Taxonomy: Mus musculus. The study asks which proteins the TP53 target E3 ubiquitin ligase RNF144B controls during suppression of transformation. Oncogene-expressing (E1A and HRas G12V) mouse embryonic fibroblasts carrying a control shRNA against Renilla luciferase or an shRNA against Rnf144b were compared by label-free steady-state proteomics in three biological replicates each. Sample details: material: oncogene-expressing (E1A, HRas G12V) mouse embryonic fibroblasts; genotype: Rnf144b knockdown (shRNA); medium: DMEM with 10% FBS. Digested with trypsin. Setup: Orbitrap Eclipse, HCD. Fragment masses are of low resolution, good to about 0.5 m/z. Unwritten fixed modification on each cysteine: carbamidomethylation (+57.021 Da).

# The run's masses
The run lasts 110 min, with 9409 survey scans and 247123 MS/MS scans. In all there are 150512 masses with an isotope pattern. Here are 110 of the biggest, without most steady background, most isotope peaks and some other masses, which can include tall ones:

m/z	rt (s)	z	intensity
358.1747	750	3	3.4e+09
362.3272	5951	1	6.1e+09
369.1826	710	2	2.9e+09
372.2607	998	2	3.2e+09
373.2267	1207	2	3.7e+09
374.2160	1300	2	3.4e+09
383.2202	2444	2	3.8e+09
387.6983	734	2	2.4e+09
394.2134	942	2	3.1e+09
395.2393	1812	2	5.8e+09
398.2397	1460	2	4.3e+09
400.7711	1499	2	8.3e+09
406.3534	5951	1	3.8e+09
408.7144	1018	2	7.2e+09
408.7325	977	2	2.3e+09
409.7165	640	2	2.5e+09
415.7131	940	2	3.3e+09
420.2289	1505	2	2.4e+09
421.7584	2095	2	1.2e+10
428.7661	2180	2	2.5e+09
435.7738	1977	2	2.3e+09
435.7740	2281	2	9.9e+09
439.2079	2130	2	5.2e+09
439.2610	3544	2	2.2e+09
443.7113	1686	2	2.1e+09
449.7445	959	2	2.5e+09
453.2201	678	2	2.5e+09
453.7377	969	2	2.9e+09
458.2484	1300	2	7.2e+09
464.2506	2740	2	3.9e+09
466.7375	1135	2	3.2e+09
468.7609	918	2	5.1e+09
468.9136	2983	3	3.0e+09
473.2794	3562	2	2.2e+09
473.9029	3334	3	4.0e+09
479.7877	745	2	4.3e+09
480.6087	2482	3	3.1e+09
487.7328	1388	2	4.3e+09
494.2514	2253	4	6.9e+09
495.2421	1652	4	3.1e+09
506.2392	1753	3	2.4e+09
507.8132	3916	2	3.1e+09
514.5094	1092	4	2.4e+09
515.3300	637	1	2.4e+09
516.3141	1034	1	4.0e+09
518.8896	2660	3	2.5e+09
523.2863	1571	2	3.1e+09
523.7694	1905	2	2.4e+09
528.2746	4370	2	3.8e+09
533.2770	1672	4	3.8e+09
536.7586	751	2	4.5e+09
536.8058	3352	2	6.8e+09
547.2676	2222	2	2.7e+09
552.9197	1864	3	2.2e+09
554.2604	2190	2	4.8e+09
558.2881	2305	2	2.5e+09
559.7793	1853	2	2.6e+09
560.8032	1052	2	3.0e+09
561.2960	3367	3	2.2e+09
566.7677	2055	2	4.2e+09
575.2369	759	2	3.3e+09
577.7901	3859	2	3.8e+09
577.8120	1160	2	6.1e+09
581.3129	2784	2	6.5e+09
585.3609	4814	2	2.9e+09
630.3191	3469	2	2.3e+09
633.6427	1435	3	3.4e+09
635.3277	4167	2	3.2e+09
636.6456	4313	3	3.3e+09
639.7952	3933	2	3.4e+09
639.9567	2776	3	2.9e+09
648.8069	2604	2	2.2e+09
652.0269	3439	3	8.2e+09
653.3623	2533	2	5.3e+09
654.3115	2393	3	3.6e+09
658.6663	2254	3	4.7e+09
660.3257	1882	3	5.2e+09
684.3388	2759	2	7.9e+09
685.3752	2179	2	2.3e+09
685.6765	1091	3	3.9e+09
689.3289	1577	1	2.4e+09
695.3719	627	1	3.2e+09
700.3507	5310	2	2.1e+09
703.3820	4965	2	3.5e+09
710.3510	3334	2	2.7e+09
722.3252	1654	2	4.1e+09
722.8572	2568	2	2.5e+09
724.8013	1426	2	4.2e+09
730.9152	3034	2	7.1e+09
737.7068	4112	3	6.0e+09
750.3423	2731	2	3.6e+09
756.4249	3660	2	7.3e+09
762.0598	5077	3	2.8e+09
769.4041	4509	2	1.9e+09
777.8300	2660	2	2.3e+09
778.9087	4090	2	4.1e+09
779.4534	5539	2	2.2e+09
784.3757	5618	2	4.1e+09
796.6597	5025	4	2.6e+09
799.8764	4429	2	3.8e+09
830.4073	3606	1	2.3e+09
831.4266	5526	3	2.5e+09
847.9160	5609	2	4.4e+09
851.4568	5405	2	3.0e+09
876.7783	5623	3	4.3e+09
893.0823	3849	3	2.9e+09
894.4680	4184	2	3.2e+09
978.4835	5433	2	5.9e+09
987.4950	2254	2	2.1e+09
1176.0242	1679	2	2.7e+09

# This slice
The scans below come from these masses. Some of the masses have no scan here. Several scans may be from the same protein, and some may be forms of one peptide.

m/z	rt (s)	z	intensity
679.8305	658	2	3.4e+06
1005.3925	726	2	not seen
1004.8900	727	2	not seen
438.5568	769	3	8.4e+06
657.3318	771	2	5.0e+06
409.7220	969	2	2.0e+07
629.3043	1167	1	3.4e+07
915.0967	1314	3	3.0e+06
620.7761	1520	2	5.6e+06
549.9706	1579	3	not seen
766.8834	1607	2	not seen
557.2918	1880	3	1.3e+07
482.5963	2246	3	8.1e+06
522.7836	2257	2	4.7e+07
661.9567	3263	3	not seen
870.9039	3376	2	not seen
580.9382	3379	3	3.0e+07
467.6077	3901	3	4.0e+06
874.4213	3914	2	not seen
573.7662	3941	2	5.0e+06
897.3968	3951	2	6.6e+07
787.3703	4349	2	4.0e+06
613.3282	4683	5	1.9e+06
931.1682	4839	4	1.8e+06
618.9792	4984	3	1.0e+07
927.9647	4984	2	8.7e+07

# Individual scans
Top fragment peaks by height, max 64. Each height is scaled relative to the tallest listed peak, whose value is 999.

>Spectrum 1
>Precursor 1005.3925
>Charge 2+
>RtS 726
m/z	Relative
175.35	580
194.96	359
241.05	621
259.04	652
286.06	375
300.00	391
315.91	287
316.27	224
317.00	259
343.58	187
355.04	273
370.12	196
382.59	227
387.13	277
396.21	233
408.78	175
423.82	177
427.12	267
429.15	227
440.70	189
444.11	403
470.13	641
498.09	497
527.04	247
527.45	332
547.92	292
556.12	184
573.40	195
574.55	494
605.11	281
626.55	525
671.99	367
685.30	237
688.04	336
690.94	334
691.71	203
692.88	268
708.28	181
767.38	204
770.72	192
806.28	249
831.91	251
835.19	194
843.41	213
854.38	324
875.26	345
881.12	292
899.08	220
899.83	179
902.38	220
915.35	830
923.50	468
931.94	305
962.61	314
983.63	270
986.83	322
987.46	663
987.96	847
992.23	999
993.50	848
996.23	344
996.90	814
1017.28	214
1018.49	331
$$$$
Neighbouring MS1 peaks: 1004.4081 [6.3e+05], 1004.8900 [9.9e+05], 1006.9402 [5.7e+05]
Assigned peaks:
806.28	y6
992.23	y8
387.13	b3
444.11	b4
573.40	b5
1017.28	b9
241.05	b2-17
370.12	b3-17
427.12	b4-17
556.12	b5-17
685.30	b6-17
What it could be:
#1 KEEGEEEGEGEDEEEER selected as M+1 (probable, 85%)
From: Cullin-7 (Cul7, Q8VE73)

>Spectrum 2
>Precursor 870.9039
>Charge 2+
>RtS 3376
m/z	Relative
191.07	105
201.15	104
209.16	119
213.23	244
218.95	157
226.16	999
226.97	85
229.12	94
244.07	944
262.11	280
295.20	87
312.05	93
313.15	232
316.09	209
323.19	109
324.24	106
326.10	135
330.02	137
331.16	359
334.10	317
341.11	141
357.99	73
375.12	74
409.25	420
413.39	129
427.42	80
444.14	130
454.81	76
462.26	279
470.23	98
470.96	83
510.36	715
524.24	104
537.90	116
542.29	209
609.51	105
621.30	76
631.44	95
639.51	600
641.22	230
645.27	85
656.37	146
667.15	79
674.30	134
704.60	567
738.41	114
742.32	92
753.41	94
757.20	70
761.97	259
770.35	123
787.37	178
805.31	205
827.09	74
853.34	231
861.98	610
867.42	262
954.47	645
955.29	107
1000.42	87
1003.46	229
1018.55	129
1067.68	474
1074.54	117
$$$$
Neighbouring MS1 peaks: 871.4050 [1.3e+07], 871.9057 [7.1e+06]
Assigned peaks:
262.11	y2
409.25	y3
510.36	y4
639.51	y5
738.41	y6
867.42	y7
954.47	y8
1067.68	y9
704.60	y12^2
761.97	y13^2
334.10	b3
462.26	b4
674.30	b6
787.37	b7
1003.46	b9
621.30	y5-18
201.15	b2-18
316.09	b3-18
444.14	b4-18
542.29	b5-17
656.37	b6-18
770.35	b7-17
191.07	a2
1074.54	a10
861.98	precursor-18^2
955.29	y8 13C
What it could be:
#1 MSDKPDLSEVETFDK (confident, 99%)
From: Thymosin beta 15b like (Tmsb15l, Q8C0W0)

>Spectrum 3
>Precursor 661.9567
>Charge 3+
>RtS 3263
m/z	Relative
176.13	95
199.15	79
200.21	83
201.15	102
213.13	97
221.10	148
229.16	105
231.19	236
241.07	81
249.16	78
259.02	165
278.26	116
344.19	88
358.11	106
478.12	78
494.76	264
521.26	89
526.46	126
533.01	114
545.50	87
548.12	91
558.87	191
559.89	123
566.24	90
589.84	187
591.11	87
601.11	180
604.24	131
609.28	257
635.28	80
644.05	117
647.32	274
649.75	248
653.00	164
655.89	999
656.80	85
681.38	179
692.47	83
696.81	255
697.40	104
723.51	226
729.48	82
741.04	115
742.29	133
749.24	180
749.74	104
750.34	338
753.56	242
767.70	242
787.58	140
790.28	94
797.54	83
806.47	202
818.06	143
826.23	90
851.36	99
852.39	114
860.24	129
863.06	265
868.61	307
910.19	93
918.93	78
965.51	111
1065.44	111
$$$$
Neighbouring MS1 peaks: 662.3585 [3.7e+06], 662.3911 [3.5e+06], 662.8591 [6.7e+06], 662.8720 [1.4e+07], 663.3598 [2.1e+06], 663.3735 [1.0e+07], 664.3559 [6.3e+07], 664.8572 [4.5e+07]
Assigned peaks:
566.24	y5
790.28	y7
1065.44	y9
589.84	y10^2
647.32	y11^2
696.81	y12^2
818.06	y14^2
868.61	y15^2
918.93	y16^2
249.16	b2
806.47	b7
221.10	a2
753.56	y13^2 or b13^2
655.89	precursor-18^3
What it could be:
#1 FTTELVDLDCSHSCSGR (confident, 98%)
From: Ankyrin repeat and LEM domain-containing protein 2 (Ankle2, Q6P1H6)

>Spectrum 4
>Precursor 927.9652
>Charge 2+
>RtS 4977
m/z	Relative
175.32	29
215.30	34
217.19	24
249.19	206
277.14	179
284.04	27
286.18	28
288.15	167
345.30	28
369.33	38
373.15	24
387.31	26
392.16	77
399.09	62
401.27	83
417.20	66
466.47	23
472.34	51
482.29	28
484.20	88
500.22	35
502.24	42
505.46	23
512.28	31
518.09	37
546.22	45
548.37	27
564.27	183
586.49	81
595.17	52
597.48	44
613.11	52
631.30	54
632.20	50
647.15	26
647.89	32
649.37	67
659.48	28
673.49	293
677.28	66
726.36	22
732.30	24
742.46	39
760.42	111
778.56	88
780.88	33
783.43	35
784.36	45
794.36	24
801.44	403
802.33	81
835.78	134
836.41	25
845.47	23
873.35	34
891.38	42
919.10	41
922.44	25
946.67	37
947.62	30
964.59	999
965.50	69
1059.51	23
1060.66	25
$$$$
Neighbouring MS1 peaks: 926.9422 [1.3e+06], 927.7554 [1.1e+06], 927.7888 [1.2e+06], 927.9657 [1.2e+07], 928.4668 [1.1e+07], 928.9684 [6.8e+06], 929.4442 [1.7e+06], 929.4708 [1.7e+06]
Assigned peaks:
288.15	y2
401.27	y3
472.34	y4
586.49	y5
673.49	y6
801.44	y7
964.59	y8
277.14	b2
392.16	b3
564.27	b5
677.28	b6
891.38	b8
783.43	y7-18
1060.66	y9-17
546.22	b5-18
760.42	b7-18
873.35	b8-18
249.19	a2
649.37	a6
802.33	y7 13C
965.50	y8 13C
What it could be:
#1 FEDGDLTLYQSNAILR (confident, 99%)
From: Glutathione S-transferase P 1 (Gstp1, P19157) (or a close relative)

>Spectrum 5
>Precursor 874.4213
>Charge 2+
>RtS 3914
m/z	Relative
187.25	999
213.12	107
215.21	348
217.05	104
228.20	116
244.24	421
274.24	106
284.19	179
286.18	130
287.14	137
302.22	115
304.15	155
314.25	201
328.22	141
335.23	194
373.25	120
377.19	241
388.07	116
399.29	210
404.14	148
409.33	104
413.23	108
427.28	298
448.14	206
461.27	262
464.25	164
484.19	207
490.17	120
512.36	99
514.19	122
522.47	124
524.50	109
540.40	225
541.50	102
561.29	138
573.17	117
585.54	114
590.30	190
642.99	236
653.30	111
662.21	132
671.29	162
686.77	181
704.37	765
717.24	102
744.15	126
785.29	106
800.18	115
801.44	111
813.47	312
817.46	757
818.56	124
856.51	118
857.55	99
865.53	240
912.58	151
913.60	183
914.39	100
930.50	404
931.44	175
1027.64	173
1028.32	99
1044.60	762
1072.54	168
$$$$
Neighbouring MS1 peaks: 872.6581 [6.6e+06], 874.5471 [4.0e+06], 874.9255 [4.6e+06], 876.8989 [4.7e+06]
Assigned peaks:
244.24	y2
404.14	y3
461.27	y4
590.30	y5
817.46	y7
409.33	y7^2
930.50	y8
1044.60	y9
215.21	b2
302.22	b3
284.19	b3-18
413.23	b4-18
801.44	b7-17
187.25	a2
274.24	a3
704.37	y6 or b6
1027.64	b9-17 or y9-17
865.53	precursor-18^2
818.56	y7 13C
What it could be:
#1 TISECLNLINEGCPK (confident, 99%)
From: Cytoskeleton-associated protein 2 (Ckap2, Q3V1H1)

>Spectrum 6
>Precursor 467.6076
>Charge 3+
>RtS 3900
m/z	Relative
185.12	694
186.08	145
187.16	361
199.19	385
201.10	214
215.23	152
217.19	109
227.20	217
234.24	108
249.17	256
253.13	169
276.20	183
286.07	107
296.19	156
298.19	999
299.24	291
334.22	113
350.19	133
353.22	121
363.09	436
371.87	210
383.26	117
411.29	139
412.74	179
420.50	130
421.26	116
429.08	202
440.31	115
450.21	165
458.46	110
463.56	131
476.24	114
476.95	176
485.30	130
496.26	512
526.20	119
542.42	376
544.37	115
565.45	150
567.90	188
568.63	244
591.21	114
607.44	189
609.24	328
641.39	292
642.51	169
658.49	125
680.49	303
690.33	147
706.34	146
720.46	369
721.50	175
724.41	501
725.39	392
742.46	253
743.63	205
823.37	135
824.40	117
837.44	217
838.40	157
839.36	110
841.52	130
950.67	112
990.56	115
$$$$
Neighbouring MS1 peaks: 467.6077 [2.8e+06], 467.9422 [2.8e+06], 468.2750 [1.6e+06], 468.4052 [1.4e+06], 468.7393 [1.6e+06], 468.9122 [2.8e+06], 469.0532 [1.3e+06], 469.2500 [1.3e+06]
Assigned peaks:
249.17	y2
990.56	y9
496.26	y9^2
609.24	y11^2
185.12	b2
298.19	b3
411.29	b4
565.45	b6
420.50	b8^2
476.95	b9^2
350.19	y3 or y6^2
What it could be:
#1 ALLLPGHHLVTVM (confident, 99%)
From: Staphylococcal nuclease domain-containing protein 1 (Snd1, Q78PY7)

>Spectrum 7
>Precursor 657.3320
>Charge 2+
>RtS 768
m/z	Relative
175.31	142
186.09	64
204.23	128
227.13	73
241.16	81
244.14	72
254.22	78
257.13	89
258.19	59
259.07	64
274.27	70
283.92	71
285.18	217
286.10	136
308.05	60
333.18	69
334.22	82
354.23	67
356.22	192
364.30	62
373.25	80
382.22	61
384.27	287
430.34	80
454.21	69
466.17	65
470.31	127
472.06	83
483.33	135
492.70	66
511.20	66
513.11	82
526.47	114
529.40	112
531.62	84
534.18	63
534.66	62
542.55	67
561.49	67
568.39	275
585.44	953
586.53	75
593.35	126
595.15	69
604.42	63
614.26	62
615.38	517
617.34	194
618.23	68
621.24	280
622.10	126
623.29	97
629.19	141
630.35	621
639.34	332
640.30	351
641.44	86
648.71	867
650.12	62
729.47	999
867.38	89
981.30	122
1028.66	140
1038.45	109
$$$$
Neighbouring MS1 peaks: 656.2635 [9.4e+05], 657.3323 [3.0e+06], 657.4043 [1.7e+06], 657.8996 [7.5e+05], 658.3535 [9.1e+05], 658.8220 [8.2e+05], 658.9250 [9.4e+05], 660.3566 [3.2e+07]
Assigned peaks:
175.31	y1
333.18	y3
561.49	y7
729.47	y9
1028.66	y12
470.31	b4
585.44	b5
867.38	b9
1038.45	b12
373.25	y4-17
430.34	y5-17
382.22	b3-17
568.39	b5-17
639.34	b6-17
648.71	precursor-18^2
586.53	b5 13C
What it could be:
#1 RELADAPGGGGGTR (confident, 99%)
From: Scaffold attachment factor B2 (Safb2, Q80YR5)

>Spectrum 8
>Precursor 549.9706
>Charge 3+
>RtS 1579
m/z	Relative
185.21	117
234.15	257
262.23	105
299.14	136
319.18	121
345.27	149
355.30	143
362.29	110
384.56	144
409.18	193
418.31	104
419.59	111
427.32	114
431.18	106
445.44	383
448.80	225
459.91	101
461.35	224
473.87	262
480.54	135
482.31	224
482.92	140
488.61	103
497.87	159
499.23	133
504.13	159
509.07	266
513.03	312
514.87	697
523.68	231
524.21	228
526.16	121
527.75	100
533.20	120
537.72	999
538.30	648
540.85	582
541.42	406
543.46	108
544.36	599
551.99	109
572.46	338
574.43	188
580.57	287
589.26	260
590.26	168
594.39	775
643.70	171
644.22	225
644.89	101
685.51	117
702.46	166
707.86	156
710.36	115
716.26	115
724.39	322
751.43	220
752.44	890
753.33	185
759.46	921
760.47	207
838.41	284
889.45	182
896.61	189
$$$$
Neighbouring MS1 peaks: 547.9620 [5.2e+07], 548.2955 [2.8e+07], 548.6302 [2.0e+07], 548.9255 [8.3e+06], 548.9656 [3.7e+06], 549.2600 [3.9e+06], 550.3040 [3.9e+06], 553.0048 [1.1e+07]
Assigned peaks:
234.15	y2
362.29	y3
461.35	y4
574.43	y5
702.46	y6
759.46	y7
896.61	y8
448.80	y8^2
185.21	b3^2
752.44	b6
889.45	b7
445.44	b7^2
473.87	b8^2
537.72	b9^2
594.39	b10^2
707.86	b12^2
751.43	b13^2
544.36	precursor-18^3
753.33	b6 13C
760.47	y7 13C
What it could be:
#1 RVLGYYHGQIVQSK (confident, 99%)
From: Cytoskeleton-associated protein 2 (Ckap2, Q3V1H1)

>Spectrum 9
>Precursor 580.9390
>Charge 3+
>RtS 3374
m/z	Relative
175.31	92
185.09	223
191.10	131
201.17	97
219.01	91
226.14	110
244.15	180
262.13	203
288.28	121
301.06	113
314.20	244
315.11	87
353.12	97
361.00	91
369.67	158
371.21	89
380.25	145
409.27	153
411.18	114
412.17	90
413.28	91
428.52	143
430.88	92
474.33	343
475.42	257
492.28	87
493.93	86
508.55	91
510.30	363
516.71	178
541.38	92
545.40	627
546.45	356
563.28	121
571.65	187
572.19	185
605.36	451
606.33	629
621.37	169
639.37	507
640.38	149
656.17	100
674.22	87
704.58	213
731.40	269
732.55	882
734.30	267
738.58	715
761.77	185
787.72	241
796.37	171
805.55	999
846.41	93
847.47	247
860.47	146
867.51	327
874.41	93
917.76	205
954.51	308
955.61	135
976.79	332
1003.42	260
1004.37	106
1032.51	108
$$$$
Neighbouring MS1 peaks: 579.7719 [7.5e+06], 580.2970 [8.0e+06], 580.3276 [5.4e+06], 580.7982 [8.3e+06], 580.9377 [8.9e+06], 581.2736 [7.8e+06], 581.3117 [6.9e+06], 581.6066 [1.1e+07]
Same neutral mass as scan 2, in a different charge state and at about the same time. The peaks in common include that scan's y2, y3, y4, y5, y6, y7, y8 and y12^2.
Assigned peaks:
262.13	y2
409.27	y3
510.30	y4
639.37	y5
738.58	y6
867.51	y7
954.51	y8
704.58	y12^2
508.55	y13^3
805.55	y14^2
219.01	b2
674.22	b6
874.41	b8
1003.42	b9
244.15	y2-18
492.28	y4-18
621.37	y5-18
201.17	b2-18
541.38	b5-18
191.10	a2
955.61	y8 13C
1004.37	b9 13C
What it could be:
#1 MSDKPDLSEVETFDK (confident, 99%)
From: Thymosin beta 15b like (Tmsb15l, Q8C0W0)

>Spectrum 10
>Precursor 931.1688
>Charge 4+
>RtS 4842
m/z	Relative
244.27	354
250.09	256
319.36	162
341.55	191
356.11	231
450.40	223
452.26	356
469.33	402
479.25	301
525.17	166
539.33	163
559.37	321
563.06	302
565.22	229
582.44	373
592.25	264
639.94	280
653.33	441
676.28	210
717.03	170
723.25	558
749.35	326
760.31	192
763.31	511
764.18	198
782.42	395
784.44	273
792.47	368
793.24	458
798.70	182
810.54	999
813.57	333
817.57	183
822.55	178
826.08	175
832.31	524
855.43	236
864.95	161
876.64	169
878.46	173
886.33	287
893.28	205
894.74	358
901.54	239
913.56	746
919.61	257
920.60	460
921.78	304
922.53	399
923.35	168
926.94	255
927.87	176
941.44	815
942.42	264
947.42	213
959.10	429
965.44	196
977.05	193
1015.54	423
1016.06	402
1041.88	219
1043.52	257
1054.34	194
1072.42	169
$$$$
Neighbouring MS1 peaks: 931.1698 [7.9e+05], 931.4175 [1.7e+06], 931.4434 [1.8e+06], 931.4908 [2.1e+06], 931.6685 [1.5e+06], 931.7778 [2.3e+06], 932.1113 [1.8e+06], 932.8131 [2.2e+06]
Assigned peaks:
319.36	y3
450.40	y4
723.25	y7
810.54	y8
941.44	y9
1054.34	y10
563.06	b10^2
901.54	b17^2
959.10	b18^2
639.94	b18^3
1015.54	b19^2
798.70	b22^3
832.31	b23^3
926.94	precursor-18^4
942.42	y9 13C
What it could be:
#1 [Gln->pyro-Glu]-QAPQVHVDHEVAHGPESDLFSETSSIMSGSEMSGR (probable, 90%)
From: Elongator complex protein 1 (Elp1, Q7TT37)

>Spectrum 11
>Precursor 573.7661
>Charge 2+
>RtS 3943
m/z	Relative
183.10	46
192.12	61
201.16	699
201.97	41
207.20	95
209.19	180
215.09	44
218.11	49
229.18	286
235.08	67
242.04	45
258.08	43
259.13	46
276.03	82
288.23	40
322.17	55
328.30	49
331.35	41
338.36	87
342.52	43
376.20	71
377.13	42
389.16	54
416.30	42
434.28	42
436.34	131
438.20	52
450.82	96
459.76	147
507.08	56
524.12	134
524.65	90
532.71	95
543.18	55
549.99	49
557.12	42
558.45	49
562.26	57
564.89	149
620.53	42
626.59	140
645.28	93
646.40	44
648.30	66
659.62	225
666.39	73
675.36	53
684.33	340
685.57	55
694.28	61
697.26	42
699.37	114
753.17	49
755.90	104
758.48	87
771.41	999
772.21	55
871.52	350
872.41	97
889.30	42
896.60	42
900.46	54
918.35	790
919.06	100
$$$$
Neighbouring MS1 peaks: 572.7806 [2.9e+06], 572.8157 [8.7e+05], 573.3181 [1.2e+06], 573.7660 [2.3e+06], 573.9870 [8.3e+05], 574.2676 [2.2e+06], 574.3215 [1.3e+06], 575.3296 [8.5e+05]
Assigned peaks:
338.36	y2
524.12	y4
684.33	y5
771.41	y6
918.35	y7
459.76	y7^2
229.18	b2
376.20	b3
666.39	y5-18
900.46	y7-18
450.82	y7-18^2
201.16	a2
564.89	precursor-18^2
What it could be:
#1 DLFSCSVYR (confident, 98%)
From: Cullin-7 (Cul7, Q8VE73)

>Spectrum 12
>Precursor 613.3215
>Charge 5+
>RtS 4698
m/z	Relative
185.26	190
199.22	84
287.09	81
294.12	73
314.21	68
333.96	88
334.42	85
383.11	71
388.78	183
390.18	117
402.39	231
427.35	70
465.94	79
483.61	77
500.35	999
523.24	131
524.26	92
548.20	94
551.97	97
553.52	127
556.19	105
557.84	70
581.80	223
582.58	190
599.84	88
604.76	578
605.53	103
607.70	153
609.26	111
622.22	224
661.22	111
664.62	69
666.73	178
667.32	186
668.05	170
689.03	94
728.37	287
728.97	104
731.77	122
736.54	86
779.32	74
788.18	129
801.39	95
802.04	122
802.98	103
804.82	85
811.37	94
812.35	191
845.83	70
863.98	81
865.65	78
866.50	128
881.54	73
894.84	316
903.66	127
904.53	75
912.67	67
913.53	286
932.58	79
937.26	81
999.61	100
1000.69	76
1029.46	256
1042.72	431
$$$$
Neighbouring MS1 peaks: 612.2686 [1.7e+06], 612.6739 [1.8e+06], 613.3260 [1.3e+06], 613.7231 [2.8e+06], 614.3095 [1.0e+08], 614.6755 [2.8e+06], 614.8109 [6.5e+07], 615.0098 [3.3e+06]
Assigned peaks:
553.52	y5
666.73	y6
333.96	y6^2
402.39	y7^2
999.61	y9
500.35	y9^2
731.77	y13^2
523.24	b6
622.22	b12^2
894.84	b17^2
689.03	b19^3
1000.69	y9 13C
What it could be:
#1 SGAHAVPQILHMPDFEGLYPVHLAVHAR (confident, 99%)
From: Nuclear factor NF-kappa-B p100 subunit (Nfkb2, Q9WTK5)

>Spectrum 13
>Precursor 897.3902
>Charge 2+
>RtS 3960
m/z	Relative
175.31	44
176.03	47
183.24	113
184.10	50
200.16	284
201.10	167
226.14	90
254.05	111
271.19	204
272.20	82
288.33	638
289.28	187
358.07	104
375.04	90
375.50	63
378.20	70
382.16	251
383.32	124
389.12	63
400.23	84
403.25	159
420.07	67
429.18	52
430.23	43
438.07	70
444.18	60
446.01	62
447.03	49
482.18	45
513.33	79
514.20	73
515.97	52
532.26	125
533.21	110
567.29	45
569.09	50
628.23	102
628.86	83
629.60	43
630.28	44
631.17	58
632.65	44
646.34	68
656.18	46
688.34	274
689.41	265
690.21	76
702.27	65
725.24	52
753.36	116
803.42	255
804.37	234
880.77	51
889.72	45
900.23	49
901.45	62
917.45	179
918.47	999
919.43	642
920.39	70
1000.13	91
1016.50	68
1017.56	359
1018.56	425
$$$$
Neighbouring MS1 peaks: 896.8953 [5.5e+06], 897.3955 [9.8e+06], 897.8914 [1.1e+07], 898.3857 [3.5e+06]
Assigned peaks:
288.33	y2
403.25	y3
532.26	y4
688.34	y6
803.42	y7
918.47	y8
1017.56	y9
201.10	b2
400.23	b4
646.34	b6
271.19	y2-17
901.45	y8-17
183.24	b2-18
254.05	b3-18
382.16	b4-18
513.33	b5-18
628.23	b6-18
919.43	y8 13C
What it could be:
#1 EAAQMDMVN[Deamidated]DGVEDLR (probable, 90%)
From: Glutathione S-transferase P 1 (Gstp1, P19157)

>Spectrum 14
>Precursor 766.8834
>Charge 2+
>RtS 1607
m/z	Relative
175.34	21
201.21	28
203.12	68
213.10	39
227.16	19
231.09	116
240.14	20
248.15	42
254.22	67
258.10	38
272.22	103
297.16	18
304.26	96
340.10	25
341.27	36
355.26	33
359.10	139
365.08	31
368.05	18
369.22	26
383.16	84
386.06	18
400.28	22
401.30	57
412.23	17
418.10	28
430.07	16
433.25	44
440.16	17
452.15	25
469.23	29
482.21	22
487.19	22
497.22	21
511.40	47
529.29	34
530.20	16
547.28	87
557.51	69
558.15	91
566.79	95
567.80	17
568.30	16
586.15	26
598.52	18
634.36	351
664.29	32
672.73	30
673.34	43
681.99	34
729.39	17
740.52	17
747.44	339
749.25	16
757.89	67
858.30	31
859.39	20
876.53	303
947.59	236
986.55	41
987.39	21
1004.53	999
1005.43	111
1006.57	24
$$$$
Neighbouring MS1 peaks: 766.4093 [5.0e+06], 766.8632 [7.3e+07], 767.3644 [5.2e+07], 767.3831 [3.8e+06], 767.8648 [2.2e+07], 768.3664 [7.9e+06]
Assigned peaks:
400.28	y3
304.26	b3
547.28	b5
634.36	b6
747.44	b7
876.53	b8
1004.53	b9
511.40	y4-18
729.39	b7-18
1005.43	b9 13C
What it could be:
#1 SQ[Deamidated]SRSSLEKEPQR (probable, 90%)
From: Cullin-7 (Cul7, Q8VE73)

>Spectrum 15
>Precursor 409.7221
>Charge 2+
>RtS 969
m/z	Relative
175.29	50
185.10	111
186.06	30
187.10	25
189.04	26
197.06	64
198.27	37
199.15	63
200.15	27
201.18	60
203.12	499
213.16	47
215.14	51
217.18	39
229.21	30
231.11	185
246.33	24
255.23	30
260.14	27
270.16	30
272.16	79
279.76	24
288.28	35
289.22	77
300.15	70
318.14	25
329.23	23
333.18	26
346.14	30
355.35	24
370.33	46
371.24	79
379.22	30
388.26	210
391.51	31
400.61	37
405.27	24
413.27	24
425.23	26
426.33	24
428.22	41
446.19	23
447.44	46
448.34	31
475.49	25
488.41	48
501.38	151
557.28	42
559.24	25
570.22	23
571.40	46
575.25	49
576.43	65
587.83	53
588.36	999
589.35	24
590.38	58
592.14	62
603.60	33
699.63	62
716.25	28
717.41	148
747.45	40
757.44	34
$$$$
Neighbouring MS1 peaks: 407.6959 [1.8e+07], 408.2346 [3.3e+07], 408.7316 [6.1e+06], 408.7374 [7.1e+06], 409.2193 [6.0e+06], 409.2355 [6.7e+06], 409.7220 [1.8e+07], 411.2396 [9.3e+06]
Assigned peaks:
272.16	y2
371.24	y3
428.22	y4
717.41	y7
203.12	b2
185.10	b2-18
What it could be:
#1 TTTSGVPR (confident, 98%)
From: Dystroglycan 1 (Dag1, Q62165)

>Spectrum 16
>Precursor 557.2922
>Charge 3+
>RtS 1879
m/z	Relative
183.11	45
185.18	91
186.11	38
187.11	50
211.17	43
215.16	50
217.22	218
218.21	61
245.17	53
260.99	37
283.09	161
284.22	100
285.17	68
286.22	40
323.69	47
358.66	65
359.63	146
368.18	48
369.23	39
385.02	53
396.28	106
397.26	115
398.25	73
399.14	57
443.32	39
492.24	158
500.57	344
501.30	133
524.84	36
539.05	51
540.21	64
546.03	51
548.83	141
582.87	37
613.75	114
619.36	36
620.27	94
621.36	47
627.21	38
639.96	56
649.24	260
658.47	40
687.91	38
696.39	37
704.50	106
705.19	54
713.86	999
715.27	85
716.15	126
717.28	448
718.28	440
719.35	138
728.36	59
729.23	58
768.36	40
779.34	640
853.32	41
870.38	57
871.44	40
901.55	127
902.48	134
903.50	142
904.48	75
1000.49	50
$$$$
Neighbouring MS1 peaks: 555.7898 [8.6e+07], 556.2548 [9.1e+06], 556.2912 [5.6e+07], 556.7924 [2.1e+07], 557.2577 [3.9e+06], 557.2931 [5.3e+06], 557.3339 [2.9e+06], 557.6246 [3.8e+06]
Assigned peaks:
649.24	y13^2
713.86	y14^2
658.47	b6
715.27	b7
901.55	b9
1000.49	b10
500.57	b10^2
613.75	b12^2
704.50	y14-18^2
What it could be:
#1 QDKTANGADVPQGVIR selected as M+1 (unlikely, 20%)
#2 QDKTAN[Deamidated]GADVPQGVIR (unlikely, 5%)
The 1 Da shift has two readings: isotope or deamidation.
From: Rho GTPase-activating protein 18 (Arhgap18, Q8K0Q5), if the peptide is right

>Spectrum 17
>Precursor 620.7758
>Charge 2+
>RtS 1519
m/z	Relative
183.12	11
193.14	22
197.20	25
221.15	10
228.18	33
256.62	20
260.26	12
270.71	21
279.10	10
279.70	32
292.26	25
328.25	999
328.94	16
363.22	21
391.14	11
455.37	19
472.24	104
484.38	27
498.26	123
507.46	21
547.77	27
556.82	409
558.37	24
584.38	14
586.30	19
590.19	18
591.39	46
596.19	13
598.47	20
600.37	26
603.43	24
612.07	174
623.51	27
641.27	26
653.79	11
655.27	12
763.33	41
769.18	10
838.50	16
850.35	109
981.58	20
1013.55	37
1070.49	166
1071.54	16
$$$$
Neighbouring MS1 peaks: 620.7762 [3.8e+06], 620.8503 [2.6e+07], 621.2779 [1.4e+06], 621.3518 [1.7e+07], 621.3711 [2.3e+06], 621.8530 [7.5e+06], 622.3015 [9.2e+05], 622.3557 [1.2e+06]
Assigned peaks:
472.24	y4
603.43	y5
763.33	y6
850.35	y7
1013.55	y8
507.46	y8^2
1070.49	y9
228.18	b3
498.26	y8-18^2
363.22	a4
612.07	precursor-18^2
1071.54	y9 13C
What it could be:
#1 AVGYSCMPNNK (confident, 99%)
From: Nuclear pore complex protein Nup54 (Nup54, Q8BTS4)

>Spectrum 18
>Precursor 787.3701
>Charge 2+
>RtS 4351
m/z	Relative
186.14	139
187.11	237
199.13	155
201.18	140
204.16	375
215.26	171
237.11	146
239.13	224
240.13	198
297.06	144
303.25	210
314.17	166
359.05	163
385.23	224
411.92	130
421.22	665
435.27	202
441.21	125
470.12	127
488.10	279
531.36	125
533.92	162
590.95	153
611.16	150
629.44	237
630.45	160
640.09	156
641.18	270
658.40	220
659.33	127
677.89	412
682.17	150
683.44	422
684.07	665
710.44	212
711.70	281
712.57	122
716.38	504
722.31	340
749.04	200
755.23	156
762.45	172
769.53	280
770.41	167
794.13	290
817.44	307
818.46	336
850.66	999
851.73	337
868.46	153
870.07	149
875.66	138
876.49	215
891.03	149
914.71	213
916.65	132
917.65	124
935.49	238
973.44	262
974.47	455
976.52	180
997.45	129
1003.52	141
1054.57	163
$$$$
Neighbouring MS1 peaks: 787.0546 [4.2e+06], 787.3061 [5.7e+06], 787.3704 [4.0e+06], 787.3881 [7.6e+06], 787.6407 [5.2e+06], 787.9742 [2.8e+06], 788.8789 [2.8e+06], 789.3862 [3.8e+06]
Assigned peaks:
817.44	y8
916.65	y9
973.44	y10
359.05	b3
488.10	b4
658.40	b6
470.12	b4-18
640.09	b6-18
641.18	b6-17
What it could be:
#1 [Gln->pyro-Glu]-QCSELGVCAVSVGPK (probable, 85%)
From: Nuclear factor NF-kappa-B p100 subunit (Nfkb2, Q9WTK5)

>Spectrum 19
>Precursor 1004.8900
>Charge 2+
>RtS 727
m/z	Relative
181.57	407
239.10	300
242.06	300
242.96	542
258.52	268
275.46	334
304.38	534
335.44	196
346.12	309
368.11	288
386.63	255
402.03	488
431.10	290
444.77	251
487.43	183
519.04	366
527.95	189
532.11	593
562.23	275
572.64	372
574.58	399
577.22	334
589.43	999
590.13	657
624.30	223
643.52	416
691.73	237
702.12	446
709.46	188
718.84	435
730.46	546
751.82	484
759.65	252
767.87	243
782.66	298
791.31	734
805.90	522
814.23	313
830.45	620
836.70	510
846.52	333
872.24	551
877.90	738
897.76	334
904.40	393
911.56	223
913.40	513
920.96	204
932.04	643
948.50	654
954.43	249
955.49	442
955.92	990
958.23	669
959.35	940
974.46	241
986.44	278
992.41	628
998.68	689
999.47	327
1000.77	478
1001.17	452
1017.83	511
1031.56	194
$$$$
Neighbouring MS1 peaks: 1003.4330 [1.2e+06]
Assigned peaks:
304.38	y2
562.23	y4
992.41	y8
718.84	y12^2
444.77	b8^2
974.46	y8-18
What it could be:
#1 KEEGEEEGEGEDEEEER (confident, 99%)
From: Cullin-7 (Cul7, Q8VE73)

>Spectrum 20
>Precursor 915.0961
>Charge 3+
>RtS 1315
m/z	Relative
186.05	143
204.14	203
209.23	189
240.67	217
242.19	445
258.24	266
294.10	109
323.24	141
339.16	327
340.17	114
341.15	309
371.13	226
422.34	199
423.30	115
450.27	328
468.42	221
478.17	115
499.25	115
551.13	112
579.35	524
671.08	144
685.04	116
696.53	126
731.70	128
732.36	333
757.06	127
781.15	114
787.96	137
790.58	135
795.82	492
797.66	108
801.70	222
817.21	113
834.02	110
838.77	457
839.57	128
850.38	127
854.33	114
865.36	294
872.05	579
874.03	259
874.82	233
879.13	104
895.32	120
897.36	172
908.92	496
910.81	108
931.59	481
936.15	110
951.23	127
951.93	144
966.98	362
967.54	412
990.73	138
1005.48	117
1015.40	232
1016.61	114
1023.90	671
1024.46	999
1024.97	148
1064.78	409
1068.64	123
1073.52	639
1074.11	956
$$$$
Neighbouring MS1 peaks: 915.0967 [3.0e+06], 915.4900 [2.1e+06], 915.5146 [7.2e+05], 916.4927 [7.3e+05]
Assigned peaks:
204.14	y2
341.15	y3
478.17	y4
850.38	y7
731.70	y14^2
838.77	y16^2
931.59	y18^2
966.98	y19^2
1024.46	y20^2
1073.52	y21^2
872.05	y25^3
468.42	b4
696.53	b6
854.33	b17^2
1068.64	b21^2
186.05	y2-18
450.27	b4-18
579.35	b5-18
801.70	b23^3 or y23^3
908.92	precursor-18^3
What it could be:
#1 EPIQEVNADANVGSGKPGEENEHHGK selected as M+1 (confident, 98%)
From: Cytoskeleton-associated protein 2 (Ckap2, Q3V1H1)

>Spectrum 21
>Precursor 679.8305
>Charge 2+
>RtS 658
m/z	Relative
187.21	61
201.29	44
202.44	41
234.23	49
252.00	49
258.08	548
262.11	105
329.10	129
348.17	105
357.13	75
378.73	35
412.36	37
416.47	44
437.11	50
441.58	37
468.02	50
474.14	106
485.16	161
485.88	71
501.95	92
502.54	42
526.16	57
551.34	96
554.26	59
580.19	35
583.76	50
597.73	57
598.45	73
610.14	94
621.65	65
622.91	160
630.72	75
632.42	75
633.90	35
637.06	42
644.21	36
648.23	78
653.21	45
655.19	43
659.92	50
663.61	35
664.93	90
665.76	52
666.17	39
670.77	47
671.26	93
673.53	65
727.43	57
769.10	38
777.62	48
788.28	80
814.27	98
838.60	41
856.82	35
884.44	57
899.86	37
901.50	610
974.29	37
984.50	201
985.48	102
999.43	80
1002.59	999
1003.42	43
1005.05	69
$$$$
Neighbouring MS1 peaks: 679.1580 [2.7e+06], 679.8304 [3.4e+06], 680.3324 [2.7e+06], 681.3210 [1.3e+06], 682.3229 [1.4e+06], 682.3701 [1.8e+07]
Assigned peaks:
234.23	y2
348.17	y3
485.16	y4
598.45	y5
727.43	y6
814.27	y7
901.50	y8
1002.59	y9
501.95	y9^2
551.34	y10^2
258.08	b3
357.13	b4
632.42	b7
884.44	y8-17
984.50	y9-18
329.10	a4
985.48	y9-18 13C
1003.42	y9 13C
What it could be:
#1 AGEVTSSEIHNSK (confident, 99%)
From: Cytoskeleton-associated protein 2 (Ckap2, Q3V1H1)

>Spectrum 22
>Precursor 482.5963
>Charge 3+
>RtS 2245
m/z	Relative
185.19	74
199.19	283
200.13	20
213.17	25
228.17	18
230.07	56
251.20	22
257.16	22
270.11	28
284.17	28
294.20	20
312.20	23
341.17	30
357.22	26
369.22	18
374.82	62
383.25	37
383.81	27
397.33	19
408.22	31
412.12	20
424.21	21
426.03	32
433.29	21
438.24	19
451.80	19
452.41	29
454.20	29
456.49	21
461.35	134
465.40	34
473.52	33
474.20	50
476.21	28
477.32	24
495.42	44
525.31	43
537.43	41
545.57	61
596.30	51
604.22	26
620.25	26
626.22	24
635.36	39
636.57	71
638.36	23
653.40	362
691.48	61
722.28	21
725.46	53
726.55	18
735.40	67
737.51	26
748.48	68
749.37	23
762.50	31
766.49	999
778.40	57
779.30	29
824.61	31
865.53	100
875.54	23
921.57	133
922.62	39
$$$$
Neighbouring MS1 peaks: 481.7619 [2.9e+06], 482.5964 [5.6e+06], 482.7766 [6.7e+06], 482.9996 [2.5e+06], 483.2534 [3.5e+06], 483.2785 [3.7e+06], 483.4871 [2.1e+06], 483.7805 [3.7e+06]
Assigned peaks:
284.17	y2
397.33	y3
199.19	y3^2
725.46	y6
824.61	y7
921.57	y8
461.35	y8^2
185.19	b2
357.22	b4
454.20	b5
726.55	y6 13C
922.62	y8 13C
What it could be:
#1 LAGDPAPVVNDIHK (confident, 99%)
From: Dystroglycan 1 (Dag1, Q62165)

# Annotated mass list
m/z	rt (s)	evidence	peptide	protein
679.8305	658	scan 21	AGEVTSSEIHNSK	Ckap2
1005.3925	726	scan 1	KEEGEEEGEGEDEEEER selected as M+1	Cul7
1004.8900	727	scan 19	KEEGEEEGEGEDEEEER	Cul7
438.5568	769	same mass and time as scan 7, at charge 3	RELADAPGGGGGTR	Safb2
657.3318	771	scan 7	RELADAPGGGGGTR	Safb2
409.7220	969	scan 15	TTTSGVPR	Dag1
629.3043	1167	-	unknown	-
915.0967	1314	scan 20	EPIQEVNADANVGSGKPGEENEHHGK selected as M+1	Ckap2
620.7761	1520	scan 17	AVGYSCMPNNK	Nup54
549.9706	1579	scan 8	RVLGYYHGQIVQSK	Ckap2
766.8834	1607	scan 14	SQ[Deamidated]SRSSLEKEPQR	Cul7
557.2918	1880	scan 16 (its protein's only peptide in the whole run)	QDKTANGADVPQGVIR selected as M+1 (only a guess)	Arhgap18, if the peptide is right (rests on one peptide)
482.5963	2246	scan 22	LAGDPAPVVNDIHK	Dag1
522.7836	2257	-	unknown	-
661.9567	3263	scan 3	FTTELVDLDCSHSCSGR	Ankle2
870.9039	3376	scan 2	MSDKPDLSEVETFDK	Tmsb15l
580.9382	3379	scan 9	MSDKPDLSEVETFDK	Tmsb15l
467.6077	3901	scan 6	ALLLPGHHLVTVM	Snd1
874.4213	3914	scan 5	TISECLNLINEGCPK	Ckap2
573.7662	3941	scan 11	DLFSCSVYR	Cul7
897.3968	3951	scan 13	EAAQMDMVN[Deamidated]DGVEDLR	Gstp1
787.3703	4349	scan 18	[Gln->pyro-Glu]-QCSELGVCAVSVGPK	Nfkb2
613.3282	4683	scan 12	SGAHAVPQILHMPDFEGLYPVHLAVHAR	Nfkb2
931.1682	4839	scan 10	[Gln->pyro-Glu]-QAPQVHVDHEVAHGPESDLFSETSSIMSGSEMSGR	Elp1
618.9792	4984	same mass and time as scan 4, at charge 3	FEDGDLTLYQSNAILR	Gstp1 (or a close relative)
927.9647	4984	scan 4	FEDGDLTLYQSNAILR	Gstp1 (or a close relative)

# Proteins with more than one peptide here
- Scans 1, 11, 14 and 19: 3 peptides of Cullin-7 (Cul7, Q8VE73). These scans cover residues 548-556, 1355-1371 and 1423-1435 of its 1689 residues.
- Scans 4 and 13: 2 peptides of Glutathione S-transferase P 1 (Gstp1, P19157). These scans cover residues 56-71 and 86-101 of its 210 residues. 1 of the peptides could also come from a close relative.
- Scans 5, 8, 20 and 21: 4 peptides of Cytoskeleton-associated protein 2 (Ckap2, Q3V1H1). These scans cover residues 107-119, 170-183, 415-429 and 517-542 of its 664 residues.
- Scans 12 and 18: 2 peptides of Nuclear factor NF-kappa-B p100 subunit (Nfkb2, Q9WTK5). These scans cover residues 113-127 and 584-611 of its 899 residues.
- Scans 15 and 22: 2 peptides of Dystroglycan 1 (Dag1, Q62165). These scans cover residues 480-487 and 610-623 of its 893 residues.